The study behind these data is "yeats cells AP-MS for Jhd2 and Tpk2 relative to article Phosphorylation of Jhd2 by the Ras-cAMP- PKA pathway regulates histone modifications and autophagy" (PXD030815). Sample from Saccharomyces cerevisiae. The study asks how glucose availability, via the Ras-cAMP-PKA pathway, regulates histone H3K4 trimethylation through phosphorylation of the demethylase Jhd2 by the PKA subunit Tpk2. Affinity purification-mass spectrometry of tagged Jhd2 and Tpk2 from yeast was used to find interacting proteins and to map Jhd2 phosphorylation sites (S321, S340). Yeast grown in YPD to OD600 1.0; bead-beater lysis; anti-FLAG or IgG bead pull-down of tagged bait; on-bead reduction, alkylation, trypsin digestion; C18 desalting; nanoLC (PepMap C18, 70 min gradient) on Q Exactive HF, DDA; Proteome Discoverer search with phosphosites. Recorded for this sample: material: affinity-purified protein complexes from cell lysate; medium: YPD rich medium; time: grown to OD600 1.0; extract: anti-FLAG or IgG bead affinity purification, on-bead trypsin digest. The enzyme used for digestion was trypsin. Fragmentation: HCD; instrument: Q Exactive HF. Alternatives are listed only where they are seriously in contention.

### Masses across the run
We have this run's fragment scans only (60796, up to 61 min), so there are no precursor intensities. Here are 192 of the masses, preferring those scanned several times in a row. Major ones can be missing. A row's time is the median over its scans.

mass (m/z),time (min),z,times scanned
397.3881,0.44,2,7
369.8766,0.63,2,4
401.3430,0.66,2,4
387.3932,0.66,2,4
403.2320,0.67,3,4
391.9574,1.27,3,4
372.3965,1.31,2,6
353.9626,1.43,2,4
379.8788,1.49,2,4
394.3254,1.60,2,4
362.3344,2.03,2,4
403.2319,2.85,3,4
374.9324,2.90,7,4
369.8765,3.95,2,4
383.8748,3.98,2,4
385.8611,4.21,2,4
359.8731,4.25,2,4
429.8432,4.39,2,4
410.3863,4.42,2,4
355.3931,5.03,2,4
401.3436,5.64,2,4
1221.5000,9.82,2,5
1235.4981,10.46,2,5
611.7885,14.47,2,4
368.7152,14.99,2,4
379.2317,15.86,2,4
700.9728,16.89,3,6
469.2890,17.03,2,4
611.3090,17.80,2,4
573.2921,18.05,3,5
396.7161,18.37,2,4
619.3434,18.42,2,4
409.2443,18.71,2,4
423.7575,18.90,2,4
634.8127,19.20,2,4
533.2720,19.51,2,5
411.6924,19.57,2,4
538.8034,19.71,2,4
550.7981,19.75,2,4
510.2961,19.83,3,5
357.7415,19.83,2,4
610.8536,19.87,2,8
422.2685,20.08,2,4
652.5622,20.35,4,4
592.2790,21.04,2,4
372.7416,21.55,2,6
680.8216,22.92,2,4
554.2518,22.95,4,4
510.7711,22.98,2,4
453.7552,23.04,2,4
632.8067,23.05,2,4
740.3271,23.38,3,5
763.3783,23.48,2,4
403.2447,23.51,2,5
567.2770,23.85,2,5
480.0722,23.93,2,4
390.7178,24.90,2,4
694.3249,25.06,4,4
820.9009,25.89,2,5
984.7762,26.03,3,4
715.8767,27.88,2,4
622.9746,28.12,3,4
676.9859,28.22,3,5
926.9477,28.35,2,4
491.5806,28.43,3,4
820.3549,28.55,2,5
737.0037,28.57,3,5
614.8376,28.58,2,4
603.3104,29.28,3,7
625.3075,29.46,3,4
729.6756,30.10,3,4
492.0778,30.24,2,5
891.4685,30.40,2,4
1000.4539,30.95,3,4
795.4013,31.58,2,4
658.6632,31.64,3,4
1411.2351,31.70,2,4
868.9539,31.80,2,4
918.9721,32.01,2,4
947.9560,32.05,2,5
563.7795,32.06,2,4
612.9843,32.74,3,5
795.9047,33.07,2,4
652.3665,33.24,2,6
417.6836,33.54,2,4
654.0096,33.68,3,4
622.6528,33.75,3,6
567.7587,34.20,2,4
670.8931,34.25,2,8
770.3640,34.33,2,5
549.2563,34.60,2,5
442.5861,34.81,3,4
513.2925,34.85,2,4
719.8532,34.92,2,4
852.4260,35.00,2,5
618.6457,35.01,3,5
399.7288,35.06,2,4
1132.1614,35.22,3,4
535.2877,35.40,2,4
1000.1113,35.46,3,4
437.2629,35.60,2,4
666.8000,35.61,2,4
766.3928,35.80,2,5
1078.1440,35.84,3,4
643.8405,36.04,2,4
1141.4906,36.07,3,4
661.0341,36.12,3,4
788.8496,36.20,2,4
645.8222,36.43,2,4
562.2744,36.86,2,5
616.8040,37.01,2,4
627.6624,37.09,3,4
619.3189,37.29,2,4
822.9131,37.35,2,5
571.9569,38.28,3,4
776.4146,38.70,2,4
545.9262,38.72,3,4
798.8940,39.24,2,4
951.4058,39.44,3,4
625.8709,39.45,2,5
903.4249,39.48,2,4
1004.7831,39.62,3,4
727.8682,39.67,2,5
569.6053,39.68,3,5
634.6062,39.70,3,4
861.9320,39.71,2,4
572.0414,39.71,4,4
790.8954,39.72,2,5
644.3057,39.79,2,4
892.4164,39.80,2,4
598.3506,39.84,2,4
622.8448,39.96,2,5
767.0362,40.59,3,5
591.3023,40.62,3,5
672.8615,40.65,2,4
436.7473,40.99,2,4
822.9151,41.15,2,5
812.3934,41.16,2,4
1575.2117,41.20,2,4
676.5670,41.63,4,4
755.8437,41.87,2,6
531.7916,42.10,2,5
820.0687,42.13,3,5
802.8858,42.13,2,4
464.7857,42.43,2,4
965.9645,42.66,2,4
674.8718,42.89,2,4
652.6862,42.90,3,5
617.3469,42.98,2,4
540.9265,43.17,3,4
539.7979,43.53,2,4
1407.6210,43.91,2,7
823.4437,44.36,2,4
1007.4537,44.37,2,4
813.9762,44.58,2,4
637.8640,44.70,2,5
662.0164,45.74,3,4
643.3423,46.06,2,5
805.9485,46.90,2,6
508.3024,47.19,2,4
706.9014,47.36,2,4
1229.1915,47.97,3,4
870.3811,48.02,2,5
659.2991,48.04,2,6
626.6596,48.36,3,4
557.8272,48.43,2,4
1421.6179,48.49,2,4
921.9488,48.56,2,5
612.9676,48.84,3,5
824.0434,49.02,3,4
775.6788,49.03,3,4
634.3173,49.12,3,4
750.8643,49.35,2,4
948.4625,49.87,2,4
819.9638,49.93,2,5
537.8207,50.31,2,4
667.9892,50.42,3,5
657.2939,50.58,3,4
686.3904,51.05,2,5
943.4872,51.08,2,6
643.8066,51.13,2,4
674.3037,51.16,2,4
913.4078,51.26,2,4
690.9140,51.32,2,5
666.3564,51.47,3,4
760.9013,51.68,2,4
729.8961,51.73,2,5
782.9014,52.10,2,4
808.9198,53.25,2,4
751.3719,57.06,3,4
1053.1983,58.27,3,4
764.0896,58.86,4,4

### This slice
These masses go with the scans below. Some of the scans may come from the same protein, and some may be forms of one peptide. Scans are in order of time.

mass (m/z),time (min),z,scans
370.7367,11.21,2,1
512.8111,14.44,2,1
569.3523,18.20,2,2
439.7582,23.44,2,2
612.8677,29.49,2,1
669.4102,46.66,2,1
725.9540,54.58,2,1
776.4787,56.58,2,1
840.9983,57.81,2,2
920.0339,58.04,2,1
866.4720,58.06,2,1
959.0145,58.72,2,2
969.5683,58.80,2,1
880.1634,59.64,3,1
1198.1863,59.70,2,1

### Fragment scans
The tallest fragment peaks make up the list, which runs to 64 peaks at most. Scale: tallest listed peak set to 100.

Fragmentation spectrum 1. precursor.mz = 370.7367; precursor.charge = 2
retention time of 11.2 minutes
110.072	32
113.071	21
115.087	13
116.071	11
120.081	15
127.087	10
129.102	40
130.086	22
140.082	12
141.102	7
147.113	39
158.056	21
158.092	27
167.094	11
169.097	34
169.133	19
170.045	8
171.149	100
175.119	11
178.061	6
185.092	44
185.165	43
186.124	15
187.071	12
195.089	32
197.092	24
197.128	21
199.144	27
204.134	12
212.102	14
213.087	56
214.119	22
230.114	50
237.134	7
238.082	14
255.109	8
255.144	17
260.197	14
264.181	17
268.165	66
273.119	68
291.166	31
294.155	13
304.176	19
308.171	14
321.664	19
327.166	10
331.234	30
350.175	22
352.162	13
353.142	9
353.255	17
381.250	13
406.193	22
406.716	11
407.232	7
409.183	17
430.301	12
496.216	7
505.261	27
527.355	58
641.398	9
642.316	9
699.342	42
Peptide: VNPVAIK
Probability: 99%
Fragment ions: 129.102 (y1-H2O), 130.086 (y1-NH3), 147.113 (y1), 186.124 (a2), 197.092 (b2-NH3), 214.119 (b2), 260.197 (y2), 264.181 (y5++), 331.234 (y3), 430.301 (y4), 527.355 (y5), 641.398 (y6)

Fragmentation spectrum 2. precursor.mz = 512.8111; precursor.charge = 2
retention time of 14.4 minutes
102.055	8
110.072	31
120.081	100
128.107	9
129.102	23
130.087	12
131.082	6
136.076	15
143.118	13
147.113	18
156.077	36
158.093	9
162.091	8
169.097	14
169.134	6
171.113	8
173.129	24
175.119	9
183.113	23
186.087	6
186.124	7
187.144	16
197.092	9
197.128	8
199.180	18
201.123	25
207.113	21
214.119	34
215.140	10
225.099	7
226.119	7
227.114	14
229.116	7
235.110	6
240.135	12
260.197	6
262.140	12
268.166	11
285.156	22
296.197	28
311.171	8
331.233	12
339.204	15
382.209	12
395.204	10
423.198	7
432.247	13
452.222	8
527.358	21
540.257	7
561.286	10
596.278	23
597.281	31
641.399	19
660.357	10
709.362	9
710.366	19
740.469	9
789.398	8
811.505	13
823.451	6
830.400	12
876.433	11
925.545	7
Relative to scan 1, this peptide measures about 284.15 Da heavier. Shared peaks include scan 1's b2, y1, y2, y3, y5 and y6.
Peptide: VNAVNPVAIK
Probability: 99%
Fragment ions: 129.102 (y1-H2O), 130.087 (y1-NH3), 147.113 (y1), 186.124 (a2), 197.092 (b2-NH3), 214.119 (b2), 260.197 (y2), 285.156 (b3), 331.233 (y3), 527.358 (y5), 641.399 (y6), 740.469 (y7), 811.505 (y8), 925.545 (y9)

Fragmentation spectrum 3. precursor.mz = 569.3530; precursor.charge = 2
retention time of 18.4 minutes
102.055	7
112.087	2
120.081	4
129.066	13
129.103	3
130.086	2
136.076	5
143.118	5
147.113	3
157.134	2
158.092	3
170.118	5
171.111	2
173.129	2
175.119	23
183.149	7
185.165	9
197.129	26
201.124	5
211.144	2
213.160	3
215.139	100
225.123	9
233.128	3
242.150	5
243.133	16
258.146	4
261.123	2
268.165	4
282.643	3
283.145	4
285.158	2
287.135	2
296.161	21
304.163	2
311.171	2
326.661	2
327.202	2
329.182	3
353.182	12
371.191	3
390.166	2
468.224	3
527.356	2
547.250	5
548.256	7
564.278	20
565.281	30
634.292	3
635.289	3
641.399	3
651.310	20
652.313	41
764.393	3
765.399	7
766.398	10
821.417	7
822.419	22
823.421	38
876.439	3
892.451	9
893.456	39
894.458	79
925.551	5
Peptide: IVNAVNPVAIK
Probability: 45%
Next best: something unlisted [55%]
Fragment ions: 129.103 (y1-H2O), 130.086 (y1-NH3), 147.113 (y1), 185.165 (a2), 213.160 (b2), 327.202 (b3), 527.356 (y5), 641.399 (y6), 925.551 (y9)

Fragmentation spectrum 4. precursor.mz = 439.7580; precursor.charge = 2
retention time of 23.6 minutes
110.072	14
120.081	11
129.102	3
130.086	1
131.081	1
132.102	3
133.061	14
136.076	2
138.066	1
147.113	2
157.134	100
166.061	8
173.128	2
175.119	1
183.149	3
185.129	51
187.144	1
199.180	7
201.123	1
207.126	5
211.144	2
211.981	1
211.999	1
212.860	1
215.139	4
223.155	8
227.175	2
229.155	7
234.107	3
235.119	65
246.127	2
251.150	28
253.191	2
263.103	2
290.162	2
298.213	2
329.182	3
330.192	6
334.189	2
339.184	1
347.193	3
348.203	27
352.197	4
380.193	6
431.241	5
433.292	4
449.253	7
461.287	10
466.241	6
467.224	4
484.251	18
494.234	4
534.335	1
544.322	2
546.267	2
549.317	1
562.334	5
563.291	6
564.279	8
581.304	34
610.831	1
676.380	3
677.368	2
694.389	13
Peptide: ALLPHLTN
Probability: 99%
Fragment ions: 110.072 (imm H), 133.061 (y1), 157.134 (a2), 183.149 (internal LP-CO), 185.129 (b2), 187.144 (internal LT-CO), 199.180 (internal LL-CO), 207.126 (internal PH-CO), 211.144 (internal LP), 215.139 (internal LT), 223.155 (internal HL-CO), 227.175 (internal LL), 234.107 (y2), 235.119 (internal PH), 251.150 (internal HL), 298.213 (b3), 329.182 (y3-H2O), 334.189 (internal HLT-H2O), 339.184 (y6-NH3++), 347.193 (y3), 348.203 (internal LPH), 352.197 (internal HLT), 431.241 (p-NH3++), 449.253 (internal PHLT), 461.287 (internal LLPH), 466.241 (y4-H2O), 467.224 (y4-NH3), 484.251 (y4), 563.291 (y5-H2O), 564.279 (y5-NH3), 581.304 (y5), 676.380 (y6-H2O), 677.368 (y6-NH3), 694.389 (y6)

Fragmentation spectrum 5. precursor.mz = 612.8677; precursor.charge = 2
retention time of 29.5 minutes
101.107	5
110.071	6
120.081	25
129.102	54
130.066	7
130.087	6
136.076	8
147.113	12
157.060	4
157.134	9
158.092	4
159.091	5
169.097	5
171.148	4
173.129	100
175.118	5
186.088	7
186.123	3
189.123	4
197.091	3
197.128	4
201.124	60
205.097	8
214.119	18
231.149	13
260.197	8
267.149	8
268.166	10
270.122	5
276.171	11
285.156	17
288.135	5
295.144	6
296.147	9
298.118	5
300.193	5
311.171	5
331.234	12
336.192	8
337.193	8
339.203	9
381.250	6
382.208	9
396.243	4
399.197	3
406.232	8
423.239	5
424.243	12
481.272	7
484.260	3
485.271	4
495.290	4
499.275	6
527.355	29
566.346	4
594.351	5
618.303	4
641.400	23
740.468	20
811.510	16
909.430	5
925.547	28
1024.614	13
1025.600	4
Compared with scan 2, this peptide measures about 200.11 Da heavier. Shared peaks include scan 2's y1, y2, y3, y5, y6, y7, y8 and y9. Moved by the same mass: scan 2's b3 to 485.271 (b5 here).
Peptide: SIVNAVNPVAIK
Probability: 99%
Fragment ions: 101.107 (imm K), 129.102 (y1-H2O), 130.087 (y1-NH3), 147.113 (y1), 158.092 (internal NA-CO), 173.129 (a2), 186.088 (internal NA), 186.123 (internal VN-CO), 197.128 (internal PV), 201.124 (b2), 214.119 (internal VN), 260.197 (y2), 268.166 (internal PVA), 285.156 (internal VNA), 300.193 (b3), 311.171 (internal VNP), 331.234 (y3), 381.250 (internal PVAI), 382.208 (internal AVNP), 399.197 (internal NAVN), 485.271 (b5), 527.355 (y5), 641.400 (y6), 740.468 (y7), 811.510 (y8), 925.547 (y9), 1024.614 (y10)

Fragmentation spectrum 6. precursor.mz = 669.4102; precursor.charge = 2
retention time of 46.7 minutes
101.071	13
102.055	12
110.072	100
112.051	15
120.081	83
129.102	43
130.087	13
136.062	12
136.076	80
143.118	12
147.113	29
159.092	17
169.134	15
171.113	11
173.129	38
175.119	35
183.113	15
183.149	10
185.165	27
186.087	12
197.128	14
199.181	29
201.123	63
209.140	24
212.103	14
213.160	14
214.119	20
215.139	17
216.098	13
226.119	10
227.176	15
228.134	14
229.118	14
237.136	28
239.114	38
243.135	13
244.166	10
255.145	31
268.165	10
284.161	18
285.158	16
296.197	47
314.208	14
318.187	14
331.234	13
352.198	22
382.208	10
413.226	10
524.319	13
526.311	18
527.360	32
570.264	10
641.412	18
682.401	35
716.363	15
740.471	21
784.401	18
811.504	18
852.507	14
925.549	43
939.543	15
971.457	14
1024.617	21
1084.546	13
Compared with scan 5, the neutral mass is about 113.09 Da heavier. Shared peaks include scan 5's y1, y3, y5, y7, y8, y9 and y10. Shifted by that mass: scan 5's b2 to 314.208 (b3 here).
Peptide: ISIVNAVNPVAIK
Probability: 99%
Fragment ions: 129.102 (y1-H2O), 130.087 (y1-NH3), 147.113 (y1), 173.129 (a2), 183.113 (b2-H2O), 201.123 (b2), 268.165 (internal PVA), 285.158 (internal VNA), 296.197 (b3-H2O), 314.208 (b3), 331.234 (y3), 382.208 (internal AVNP), 527.360 (y5), 740.471 (y7), 811.504 (y8), 925.549 (y9), 1024.617 (y10)

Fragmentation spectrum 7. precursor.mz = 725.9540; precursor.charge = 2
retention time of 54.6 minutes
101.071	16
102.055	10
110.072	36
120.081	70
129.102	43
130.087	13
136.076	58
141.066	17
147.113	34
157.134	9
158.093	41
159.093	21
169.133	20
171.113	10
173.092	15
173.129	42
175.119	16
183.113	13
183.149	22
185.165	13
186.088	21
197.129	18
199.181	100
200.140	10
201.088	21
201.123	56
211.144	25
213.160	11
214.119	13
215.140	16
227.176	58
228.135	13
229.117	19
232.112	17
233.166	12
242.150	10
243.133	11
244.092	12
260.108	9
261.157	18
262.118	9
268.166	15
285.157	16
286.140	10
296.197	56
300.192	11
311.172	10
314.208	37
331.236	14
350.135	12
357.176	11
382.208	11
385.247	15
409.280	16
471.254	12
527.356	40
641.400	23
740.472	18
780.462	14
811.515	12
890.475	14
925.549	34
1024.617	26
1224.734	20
Relative to scan 6, this peptide measures about 113.09 Da heavier. Shared peaks include that scan's y1, y3, y5, y7, y9 and y10. Shifted by that mass: scan 6's b2 to 314.208 (b3 here).
Peptide: LISIVNAVNPVAIK
Probability: 99%
Fragment ions: 129.102 (y1-H2O), 130.087 (y1-NH3), 147.113 (y1), 199.181 (a2), 227.176 (b2), 268.166 (internal PVA), 285.157 (internal VNA), 296.197 (b3-H2O), 300.192 (internal SIV), 311.172 (internal VNP), 314.208 (b3), 331.236 (y3), 382.208 (internal AVNP), 409.280 (b4-H2O), 527.356 (y5), 641.400 (y6), 740.472 (y7), 925.549 (y9), 1024.617 (y10), 1224.734 (y12)

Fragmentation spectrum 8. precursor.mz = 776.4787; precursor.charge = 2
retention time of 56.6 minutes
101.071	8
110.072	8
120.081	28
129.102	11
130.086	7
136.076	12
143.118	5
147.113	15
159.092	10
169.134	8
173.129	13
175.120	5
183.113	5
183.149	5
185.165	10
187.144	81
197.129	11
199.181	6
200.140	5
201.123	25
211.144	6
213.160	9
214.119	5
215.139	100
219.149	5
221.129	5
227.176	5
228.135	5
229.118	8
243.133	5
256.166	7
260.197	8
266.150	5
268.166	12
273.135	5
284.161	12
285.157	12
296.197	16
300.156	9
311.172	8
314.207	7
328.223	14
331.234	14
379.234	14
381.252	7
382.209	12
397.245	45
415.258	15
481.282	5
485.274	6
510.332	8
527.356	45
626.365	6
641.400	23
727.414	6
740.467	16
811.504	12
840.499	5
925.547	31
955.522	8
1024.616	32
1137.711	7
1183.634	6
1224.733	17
Against scan 7, the neutral mass is about 101.05 Da heavier. Recurring here: that scan's y1, y3, y5, y6, y7, y9, y10 and y12. Moved by the same mass: that scan's b2 to 328.223 (b3 here), b3 to 415.258 (b4 here).
Peptide: TLISIVNAVNPVAIK
Probability: 99%
Fragment ions: 129.102 (y1-H2O), 130.086 (y1-NH3), 147.113 (y1), 173.129 (internal IS-CO), 183.113 (internal IS-H2O), 185.165 (internal IV-CO), 187.144 (a2), 197.129 (b2-H2O), 199.181 (internal LI-CO), 201.123 (internal IS), 213.160 (internal IV), 214.119 (internal VN), 215.139 (b2), 227.176 (internal LI), 260.197 (y2), 268.166 (internal PVA), 285.157 (internal VNA), 311.172 (internal VNP), 314.207 (y3-NH3), 328.223 (b3), 331.234 (y3), 381.252 (internal PVAI), 382.209 (internal AVNP), 397.245 (b4-H2O), 415.258 (b4), 510.332 (b5-H2O), 527.356 (y5), 641.400 (y6), 740.467 (y7), 811.504 (y8), 925.547 (y9), 1024.616 (y10), 1224.733 (y12)

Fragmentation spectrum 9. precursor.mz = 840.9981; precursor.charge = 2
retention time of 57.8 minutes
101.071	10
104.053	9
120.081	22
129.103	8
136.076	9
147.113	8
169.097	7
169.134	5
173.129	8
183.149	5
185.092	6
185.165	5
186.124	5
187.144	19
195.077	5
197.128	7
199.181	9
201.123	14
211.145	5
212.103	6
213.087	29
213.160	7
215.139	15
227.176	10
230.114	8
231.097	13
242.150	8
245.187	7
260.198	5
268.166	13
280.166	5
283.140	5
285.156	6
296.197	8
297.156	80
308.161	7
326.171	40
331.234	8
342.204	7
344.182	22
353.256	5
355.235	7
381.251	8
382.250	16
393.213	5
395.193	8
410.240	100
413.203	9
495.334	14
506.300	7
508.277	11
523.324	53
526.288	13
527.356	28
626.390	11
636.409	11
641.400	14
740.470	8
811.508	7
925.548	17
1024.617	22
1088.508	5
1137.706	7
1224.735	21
Relative to scan 8, the neutral mass is about 129.04 Da heavier. Shared peaks include that scan's y3, y5, y6, y7, y8, y9, y10 and y12. Moved by the same mass: scan 8's b2 to 344.182 (b3 here).
Peptide: ETLISIVNAVNPVAIK
Probability: 99%
Fragment ions: 129.103 (y1-H2O), 147.113 (y1), 213.087 (b2-H2O), 231.097 (b2), 260.198 (y2), 268.166 (internal PVA), 285.156 (internal VNA), 326.171 (b3-H2O), 331.234 (y3), 344.182 (b3), 381.251 (internal PVAI), 410.240 (internal VNPV), 526.288 (b5-H2O), 527.356 (y5), 641.400 (y6), 740.470 (y7), 811.508 (y8), 925.548 (y9), 1024.617 (y10), 1137.706 (y11), 1224.735 (y12)

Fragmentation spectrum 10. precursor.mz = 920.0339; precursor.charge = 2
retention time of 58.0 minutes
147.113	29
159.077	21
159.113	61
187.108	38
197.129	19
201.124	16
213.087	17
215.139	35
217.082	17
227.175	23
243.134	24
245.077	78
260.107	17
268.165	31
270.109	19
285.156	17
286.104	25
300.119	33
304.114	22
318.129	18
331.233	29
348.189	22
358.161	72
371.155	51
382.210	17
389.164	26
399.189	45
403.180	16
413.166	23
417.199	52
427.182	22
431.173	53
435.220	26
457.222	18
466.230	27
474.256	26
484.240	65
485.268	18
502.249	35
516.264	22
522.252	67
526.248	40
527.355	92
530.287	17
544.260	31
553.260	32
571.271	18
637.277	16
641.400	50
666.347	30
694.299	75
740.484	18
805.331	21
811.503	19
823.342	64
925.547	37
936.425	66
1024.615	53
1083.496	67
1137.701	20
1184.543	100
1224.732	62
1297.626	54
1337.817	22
Against scan 9, this peptide measures about 158.07 Da heavier. The peaks in common include that scan's y3, y5, y6, y8, y9, y10, y11 and y12. Shifted by that mass: scan 9's b2 to 389.164 (b4 here), b3 to 502.249 (b5 here).
Peptide: ASETLISIVNAVNPVAIK
Probability: 99%
Fragment ions: 147.113 (y1), 159.077 (b2), 268.165 (internal PVA), 270.109 (b3-H2O), 285.156 (internal VNA), 300.119 (internal SET-H2O), 318.129 (internal SET), 331.233 (y3), 371.155 (b4-H2O), 382.210 (internal AVNP), 389.164 (b4), 474.256 (a5), 484.240 (b5-H2O), 502.249 (b5), 527.355 (y5), 641.400 (y6), 811.503 (y8), 925.547 (y9), 1024.615 (y10), 1137.701 (y11), 1224.732 (y12), 1337.817 (y13)

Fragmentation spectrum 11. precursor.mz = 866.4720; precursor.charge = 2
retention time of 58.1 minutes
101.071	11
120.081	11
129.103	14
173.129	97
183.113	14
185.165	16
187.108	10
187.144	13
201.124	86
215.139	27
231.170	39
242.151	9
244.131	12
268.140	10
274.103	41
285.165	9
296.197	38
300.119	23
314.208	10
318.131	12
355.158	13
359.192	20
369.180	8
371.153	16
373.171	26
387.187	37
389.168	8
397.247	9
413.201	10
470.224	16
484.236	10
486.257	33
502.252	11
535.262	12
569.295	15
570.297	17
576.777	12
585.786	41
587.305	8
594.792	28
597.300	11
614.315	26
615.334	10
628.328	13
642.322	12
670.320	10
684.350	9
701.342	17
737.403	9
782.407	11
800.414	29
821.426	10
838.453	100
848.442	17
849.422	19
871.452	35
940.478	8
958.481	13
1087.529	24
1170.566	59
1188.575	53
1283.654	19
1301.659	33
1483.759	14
Peptide: DKEIQSVASETLISIV
Probability: 99%
Fragment ions: 101.071 (imm Q), 231.170 (y2), 244.131 (b2), 296.197 (internal LIS-H2O), 300.119 (internal SET-H2O), 314.208 (internal LIS), 318.131 (internal SET), 355.158 (b3-H2O), 373.171 (b3), 387.187 (internal VASE), 389.168 (internal ASET), 486.257 (b4), 535.262 (b10-H2O++), 585.786 (b11-H2O++), 594.792 (b11++), 614.315 (b5), 642.322 (b12-H2O++), 701.342 (b6), 782.407 (b7-H2O), 800.414 (b7), 871.452 (b8), 940.478 (b9-H2O), 958.481 (b9), 1087.529 (b10), 1170.566 (b11-H2O), 1188.575 (b11), 1283.654 (b12-H2O), 1301.659 (b12), 1483.759 (b14-H2O)

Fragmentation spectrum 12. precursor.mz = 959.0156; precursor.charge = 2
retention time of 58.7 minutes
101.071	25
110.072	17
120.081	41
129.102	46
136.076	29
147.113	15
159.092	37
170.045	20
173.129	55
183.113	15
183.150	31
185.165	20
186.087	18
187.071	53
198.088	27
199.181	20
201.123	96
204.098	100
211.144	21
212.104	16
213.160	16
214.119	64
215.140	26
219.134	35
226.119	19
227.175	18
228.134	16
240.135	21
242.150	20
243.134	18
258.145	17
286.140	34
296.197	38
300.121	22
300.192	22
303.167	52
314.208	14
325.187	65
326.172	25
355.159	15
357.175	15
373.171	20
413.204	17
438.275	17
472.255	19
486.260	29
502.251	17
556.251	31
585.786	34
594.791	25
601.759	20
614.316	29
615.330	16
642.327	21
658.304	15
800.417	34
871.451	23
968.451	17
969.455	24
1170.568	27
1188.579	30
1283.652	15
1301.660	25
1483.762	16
Relative to scan 11, this peptide measures about 185.09 Da heavier. The peaks in common include that scan's b3, b4, b5, b7, b8, b11, b11++ and b12.
Peptide: DKEIQSVASETLISIVNA
Probability: 99%
Fragment ions: 101.071 (imm Q), 186.087 (y2-H2O), 187.071 (y2-NH3), 204.098 (y2), 226.119 (b2-H2O), 240.135 (internal SVA-H2O), 258.145 (internal SVA), 286.140 (y3-NH3), 296.197 (internal LIS-H2O), 300.192 (internal SIV), 303.167 (y3), 314.208 (internal LIS), 355.159 (b3-H2O), 373.171 (b3), 486.260 (b4), 585.786 (b11-H2O++), 594.791 (b11++), 614.316 (b5), 642.327 (b12-H2O++), 800.417 (b7), 871.451 (b8), 1170.568 (b11-H2O), 1188.579 (b11), 1283.652 (b12-H2O), 1301.660 (b12), 1483.762 (b14-H2O)

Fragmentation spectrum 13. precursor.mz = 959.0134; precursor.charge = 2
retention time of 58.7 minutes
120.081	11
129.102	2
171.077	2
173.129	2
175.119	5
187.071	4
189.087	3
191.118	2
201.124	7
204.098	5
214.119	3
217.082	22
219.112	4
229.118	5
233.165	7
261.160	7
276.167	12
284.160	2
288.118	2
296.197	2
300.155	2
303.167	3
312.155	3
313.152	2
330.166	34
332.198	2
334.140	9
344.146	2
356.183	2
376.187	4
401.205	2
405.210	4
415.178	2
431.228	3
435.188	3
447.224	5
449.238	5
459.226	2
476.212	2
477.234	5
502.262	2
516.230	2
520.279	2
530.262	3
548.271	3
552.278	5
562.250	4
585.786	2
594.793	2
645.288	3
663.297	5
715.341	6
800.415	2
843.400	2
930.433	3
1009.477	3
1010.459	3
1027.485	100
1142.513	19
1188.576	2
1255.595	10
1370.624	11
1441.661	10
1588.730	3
Same precursor as scan 12 and at about the same time. Shared peaks include scan 12's b7, b11, b11++, y2 and y3.
Peptide: DKEIQSVASETLISIVNA
Probability: 60%
Next best: something unlisted [40%]
Fragment ions: 187.071 (y2-NH3), 204.098 (y2), 303.167 (y3), 585.786 (b11-H2O++), 594.793 (b11++), 800.415 (b7), 1188.576 (b11)

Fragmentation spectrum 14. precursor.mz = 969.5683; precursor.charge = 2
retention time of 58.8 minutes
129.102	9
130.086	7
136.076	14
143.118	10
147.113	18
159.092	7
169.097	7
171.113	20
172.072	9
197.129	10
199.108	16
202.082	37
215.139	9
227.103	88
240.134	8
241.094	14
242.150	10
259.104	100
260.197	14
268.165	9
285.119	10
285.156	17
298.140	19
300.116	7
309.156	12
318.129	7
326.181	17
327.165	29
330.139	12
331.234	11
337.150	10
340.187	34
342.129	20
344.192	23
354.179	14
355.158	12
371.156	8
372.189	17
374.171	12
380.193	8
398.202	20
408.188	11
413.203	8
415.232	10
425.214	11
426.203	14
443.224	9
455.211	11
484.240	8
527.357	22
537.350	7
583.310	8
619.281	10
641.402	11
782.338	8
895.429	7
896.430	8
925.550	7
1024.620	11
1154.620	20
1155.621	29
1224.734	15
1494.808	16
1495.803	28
Relative to scan 10, this peptide measures about 99.07 Da heavier. The peaks in common include that scan's y1, y3, y5, y6, y9, y10 and y12.
Peptide: VASETLISIVNAVNPVAIK
Probability: 99%
Fragment ions: 129.102 (y1-H2O), 130.086 (y1-NH3), 143.118 (a2), 147.113 (y1), 171.113 (b2), 240.134 (b3-H2O), 260.197 (y2), 331.234 (y3), 527.357 (y5), 583.310 (b6-H2O), 641.402 (y6), 925.550 (y9), 1024.620 (y10), 1224.734 (y12)

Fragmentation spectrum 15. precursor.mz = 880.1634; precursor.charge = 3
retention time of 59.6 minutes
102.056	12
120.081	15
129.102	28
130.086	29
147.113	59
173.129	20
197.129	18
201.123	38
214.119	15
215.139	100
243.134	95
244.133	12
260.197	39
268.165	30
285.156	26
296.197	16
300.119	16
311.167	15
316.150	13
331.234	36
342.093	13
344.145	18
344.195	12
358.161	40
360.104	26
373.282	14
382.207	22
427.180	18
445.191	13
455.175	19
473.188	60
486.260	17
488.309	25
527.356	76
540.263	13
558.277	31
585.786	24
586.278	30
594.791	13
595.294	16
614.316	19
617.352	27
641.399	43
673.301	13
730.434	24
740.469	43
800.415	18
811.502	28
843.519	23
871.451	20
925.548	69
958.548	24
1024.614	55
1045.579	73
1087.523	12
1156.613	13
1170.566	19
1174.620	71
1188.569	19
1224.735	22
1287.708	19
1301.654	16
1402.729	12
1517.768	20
Compared with scan 14, the neutral mass is about 700.35 Da heavier. Recurring here: scan 14's y1, y2, y3, y5, y6, y9, y10 and y12. Shifted by that mass: that scan's b2 to 871.451 (b8 here).
Peptide: DKEIQSVASETLISIVNAVNPVAIK
Probability: 99%
Fragment ions: 102.056 (imm E), 129.102 (y1-H2O), 130.086 (y1-NH3), 147.113 (y1), 244.133 (b2), 260.197 (y2), 268.165 (internal PVA), 285.156 (internal VNA), 331.234 (y3), 382.207 (internal AVNP), 486.260 (b4), 527.356 (y5), 585.786 (b11-H2O++), 586.278 (b11-NH3++), 594.791 (b11++), 595.294 (b11++ M+1), 614.316 (b5), 641.399 (y6), 740.469 (y7), 800.415 (b7), 811.502 (y8), 871.451 (b8), 925.548 (y9), 1024.614 (y10), 1087.523 (b10), 1170.566 (b11-H2O), 1188.569 (b11), 1224.735 (y12), 1301.654 (b12)
Likely interfering peptide: LEDDLESDLLEDIIK, charge 2, m/z 880.45; its peaks: 243.134 (b2), 358.161 (b3), 373.282 (y3), 473.188 (b4), 488.309 (y4), 617.352 (y5), 730.434 (y6), 843.519 (y7), 958.548 (y8), 1045.579 (y9), 1174.620 (y10), 1287.708 (y11), 1402.729 (y12), 1517.768 (y13)

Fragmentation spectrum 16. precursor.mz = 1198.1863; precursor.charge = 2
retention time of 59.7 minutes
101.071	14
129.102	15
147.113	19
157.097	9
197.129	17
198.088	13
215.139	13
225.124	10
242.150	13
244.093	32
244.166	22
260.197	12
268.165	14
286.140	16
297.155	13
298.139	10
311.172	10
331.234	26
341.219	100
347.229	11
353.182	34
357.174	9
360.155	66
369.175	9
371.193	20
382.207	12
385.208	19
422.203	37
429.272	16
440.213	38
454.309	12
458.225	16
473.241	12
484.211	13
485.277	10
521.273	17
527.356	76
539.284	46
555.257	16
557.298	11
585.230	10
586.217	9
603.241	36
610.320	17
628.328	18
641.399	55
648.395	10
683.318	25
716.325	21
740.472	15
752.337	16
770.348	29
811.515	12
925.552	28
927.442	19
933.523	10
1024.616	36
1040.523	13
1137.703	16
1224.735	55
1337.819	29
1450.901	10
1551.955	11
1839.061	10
Compared with scan 15, this peptide measures about 243.11 Da lighter. The peaks in common include scan 15's y2, y3, y5, y6, y7, y9, y10 and y12. Shifted by that mass: that scan's b7 to 557.298 (b5 here), b8 to 628.328 (b6 here).
Peptide: EIQSVASETLISIVNAVNPVAIK
Probability: 90%
Fragment ions: 101.071 (imm Q), 129.102 (y1-H2O), 147.113 (y1), 197.129 (internal PV), 215.139 (a2), 225.124 (b2-H2O), 242.150 (internal IQ), 260.197 (y2), 268.165 (internal PVA), 311.172 (internal VNP), 331.234 (y3), 353.182 (b3-H2O), 371.193 (b3), 382.207 (internal AVNP), 440.213 (b4-H2O), 458.225 (b4), 527.356 (y5), 539.284 (b5-H2O), 557.298 (b5), 610.320 (b6-H2O), 628.328 (b6), 641.399 (y6), 740.472 (y7), 925.552 (y9), 927.442 (b9-H2O), 1024.616 (y10), 1040.523 (b10-H2O), 1137.703 (y11), 1224.735 (y12), 1337.819 (y13), 1450.901 (y14), 1551.955 (y15), 1839.061 (y18)

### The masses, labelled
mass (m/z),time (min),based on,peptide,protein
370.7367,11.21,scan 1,VNPVAIK,YEF3
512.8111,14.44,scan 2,VNAVNPVAIK,YEF3
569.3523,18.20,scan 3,IVNAVNPVAIK (only a guess),"YEF3, if the peptide is right"
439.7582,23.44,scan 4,ALLPHLTN,YEF3
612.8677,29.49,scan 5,SIVNAVNPVAIK,YEF3
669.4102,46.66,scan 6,ISIVNAVNPVAIK,YEF3
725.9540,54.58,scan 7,LISIVNAVNPVAIK,YEF3
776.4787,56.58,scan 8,TLISIVNAVNPVAIK,YEF3
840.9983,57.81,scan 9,ETLISIVNAVNPVAIK,YEF3
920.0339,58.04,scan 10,ASETLISIVNAVNPVAIK,YEF3
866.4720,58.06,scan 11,DKEIQSVASETLISIV,YEF3
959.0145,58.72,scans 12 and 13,DKEIQSVASETLISIVNA,YEF3
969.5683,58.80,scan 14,VASETLISIVNAVNPVAIK,YEF3
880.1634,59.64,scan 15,DKEIQSVASETLISIVNAVNPVAIK,YEF3
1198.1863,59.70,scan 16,EIQSVASETLISIVNAVNPVAIK,YEF3

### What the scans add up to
- Scans 1, 2, 4, 5, 6, 7, 8, 9, 10, 11, 12, 14, 15 and 16: 14 peptides of Elongation factor 3A (YEF3, P16521). These scans cover residues 103-135 of its 1044 residues. Scans 3 and 13 may belong here too.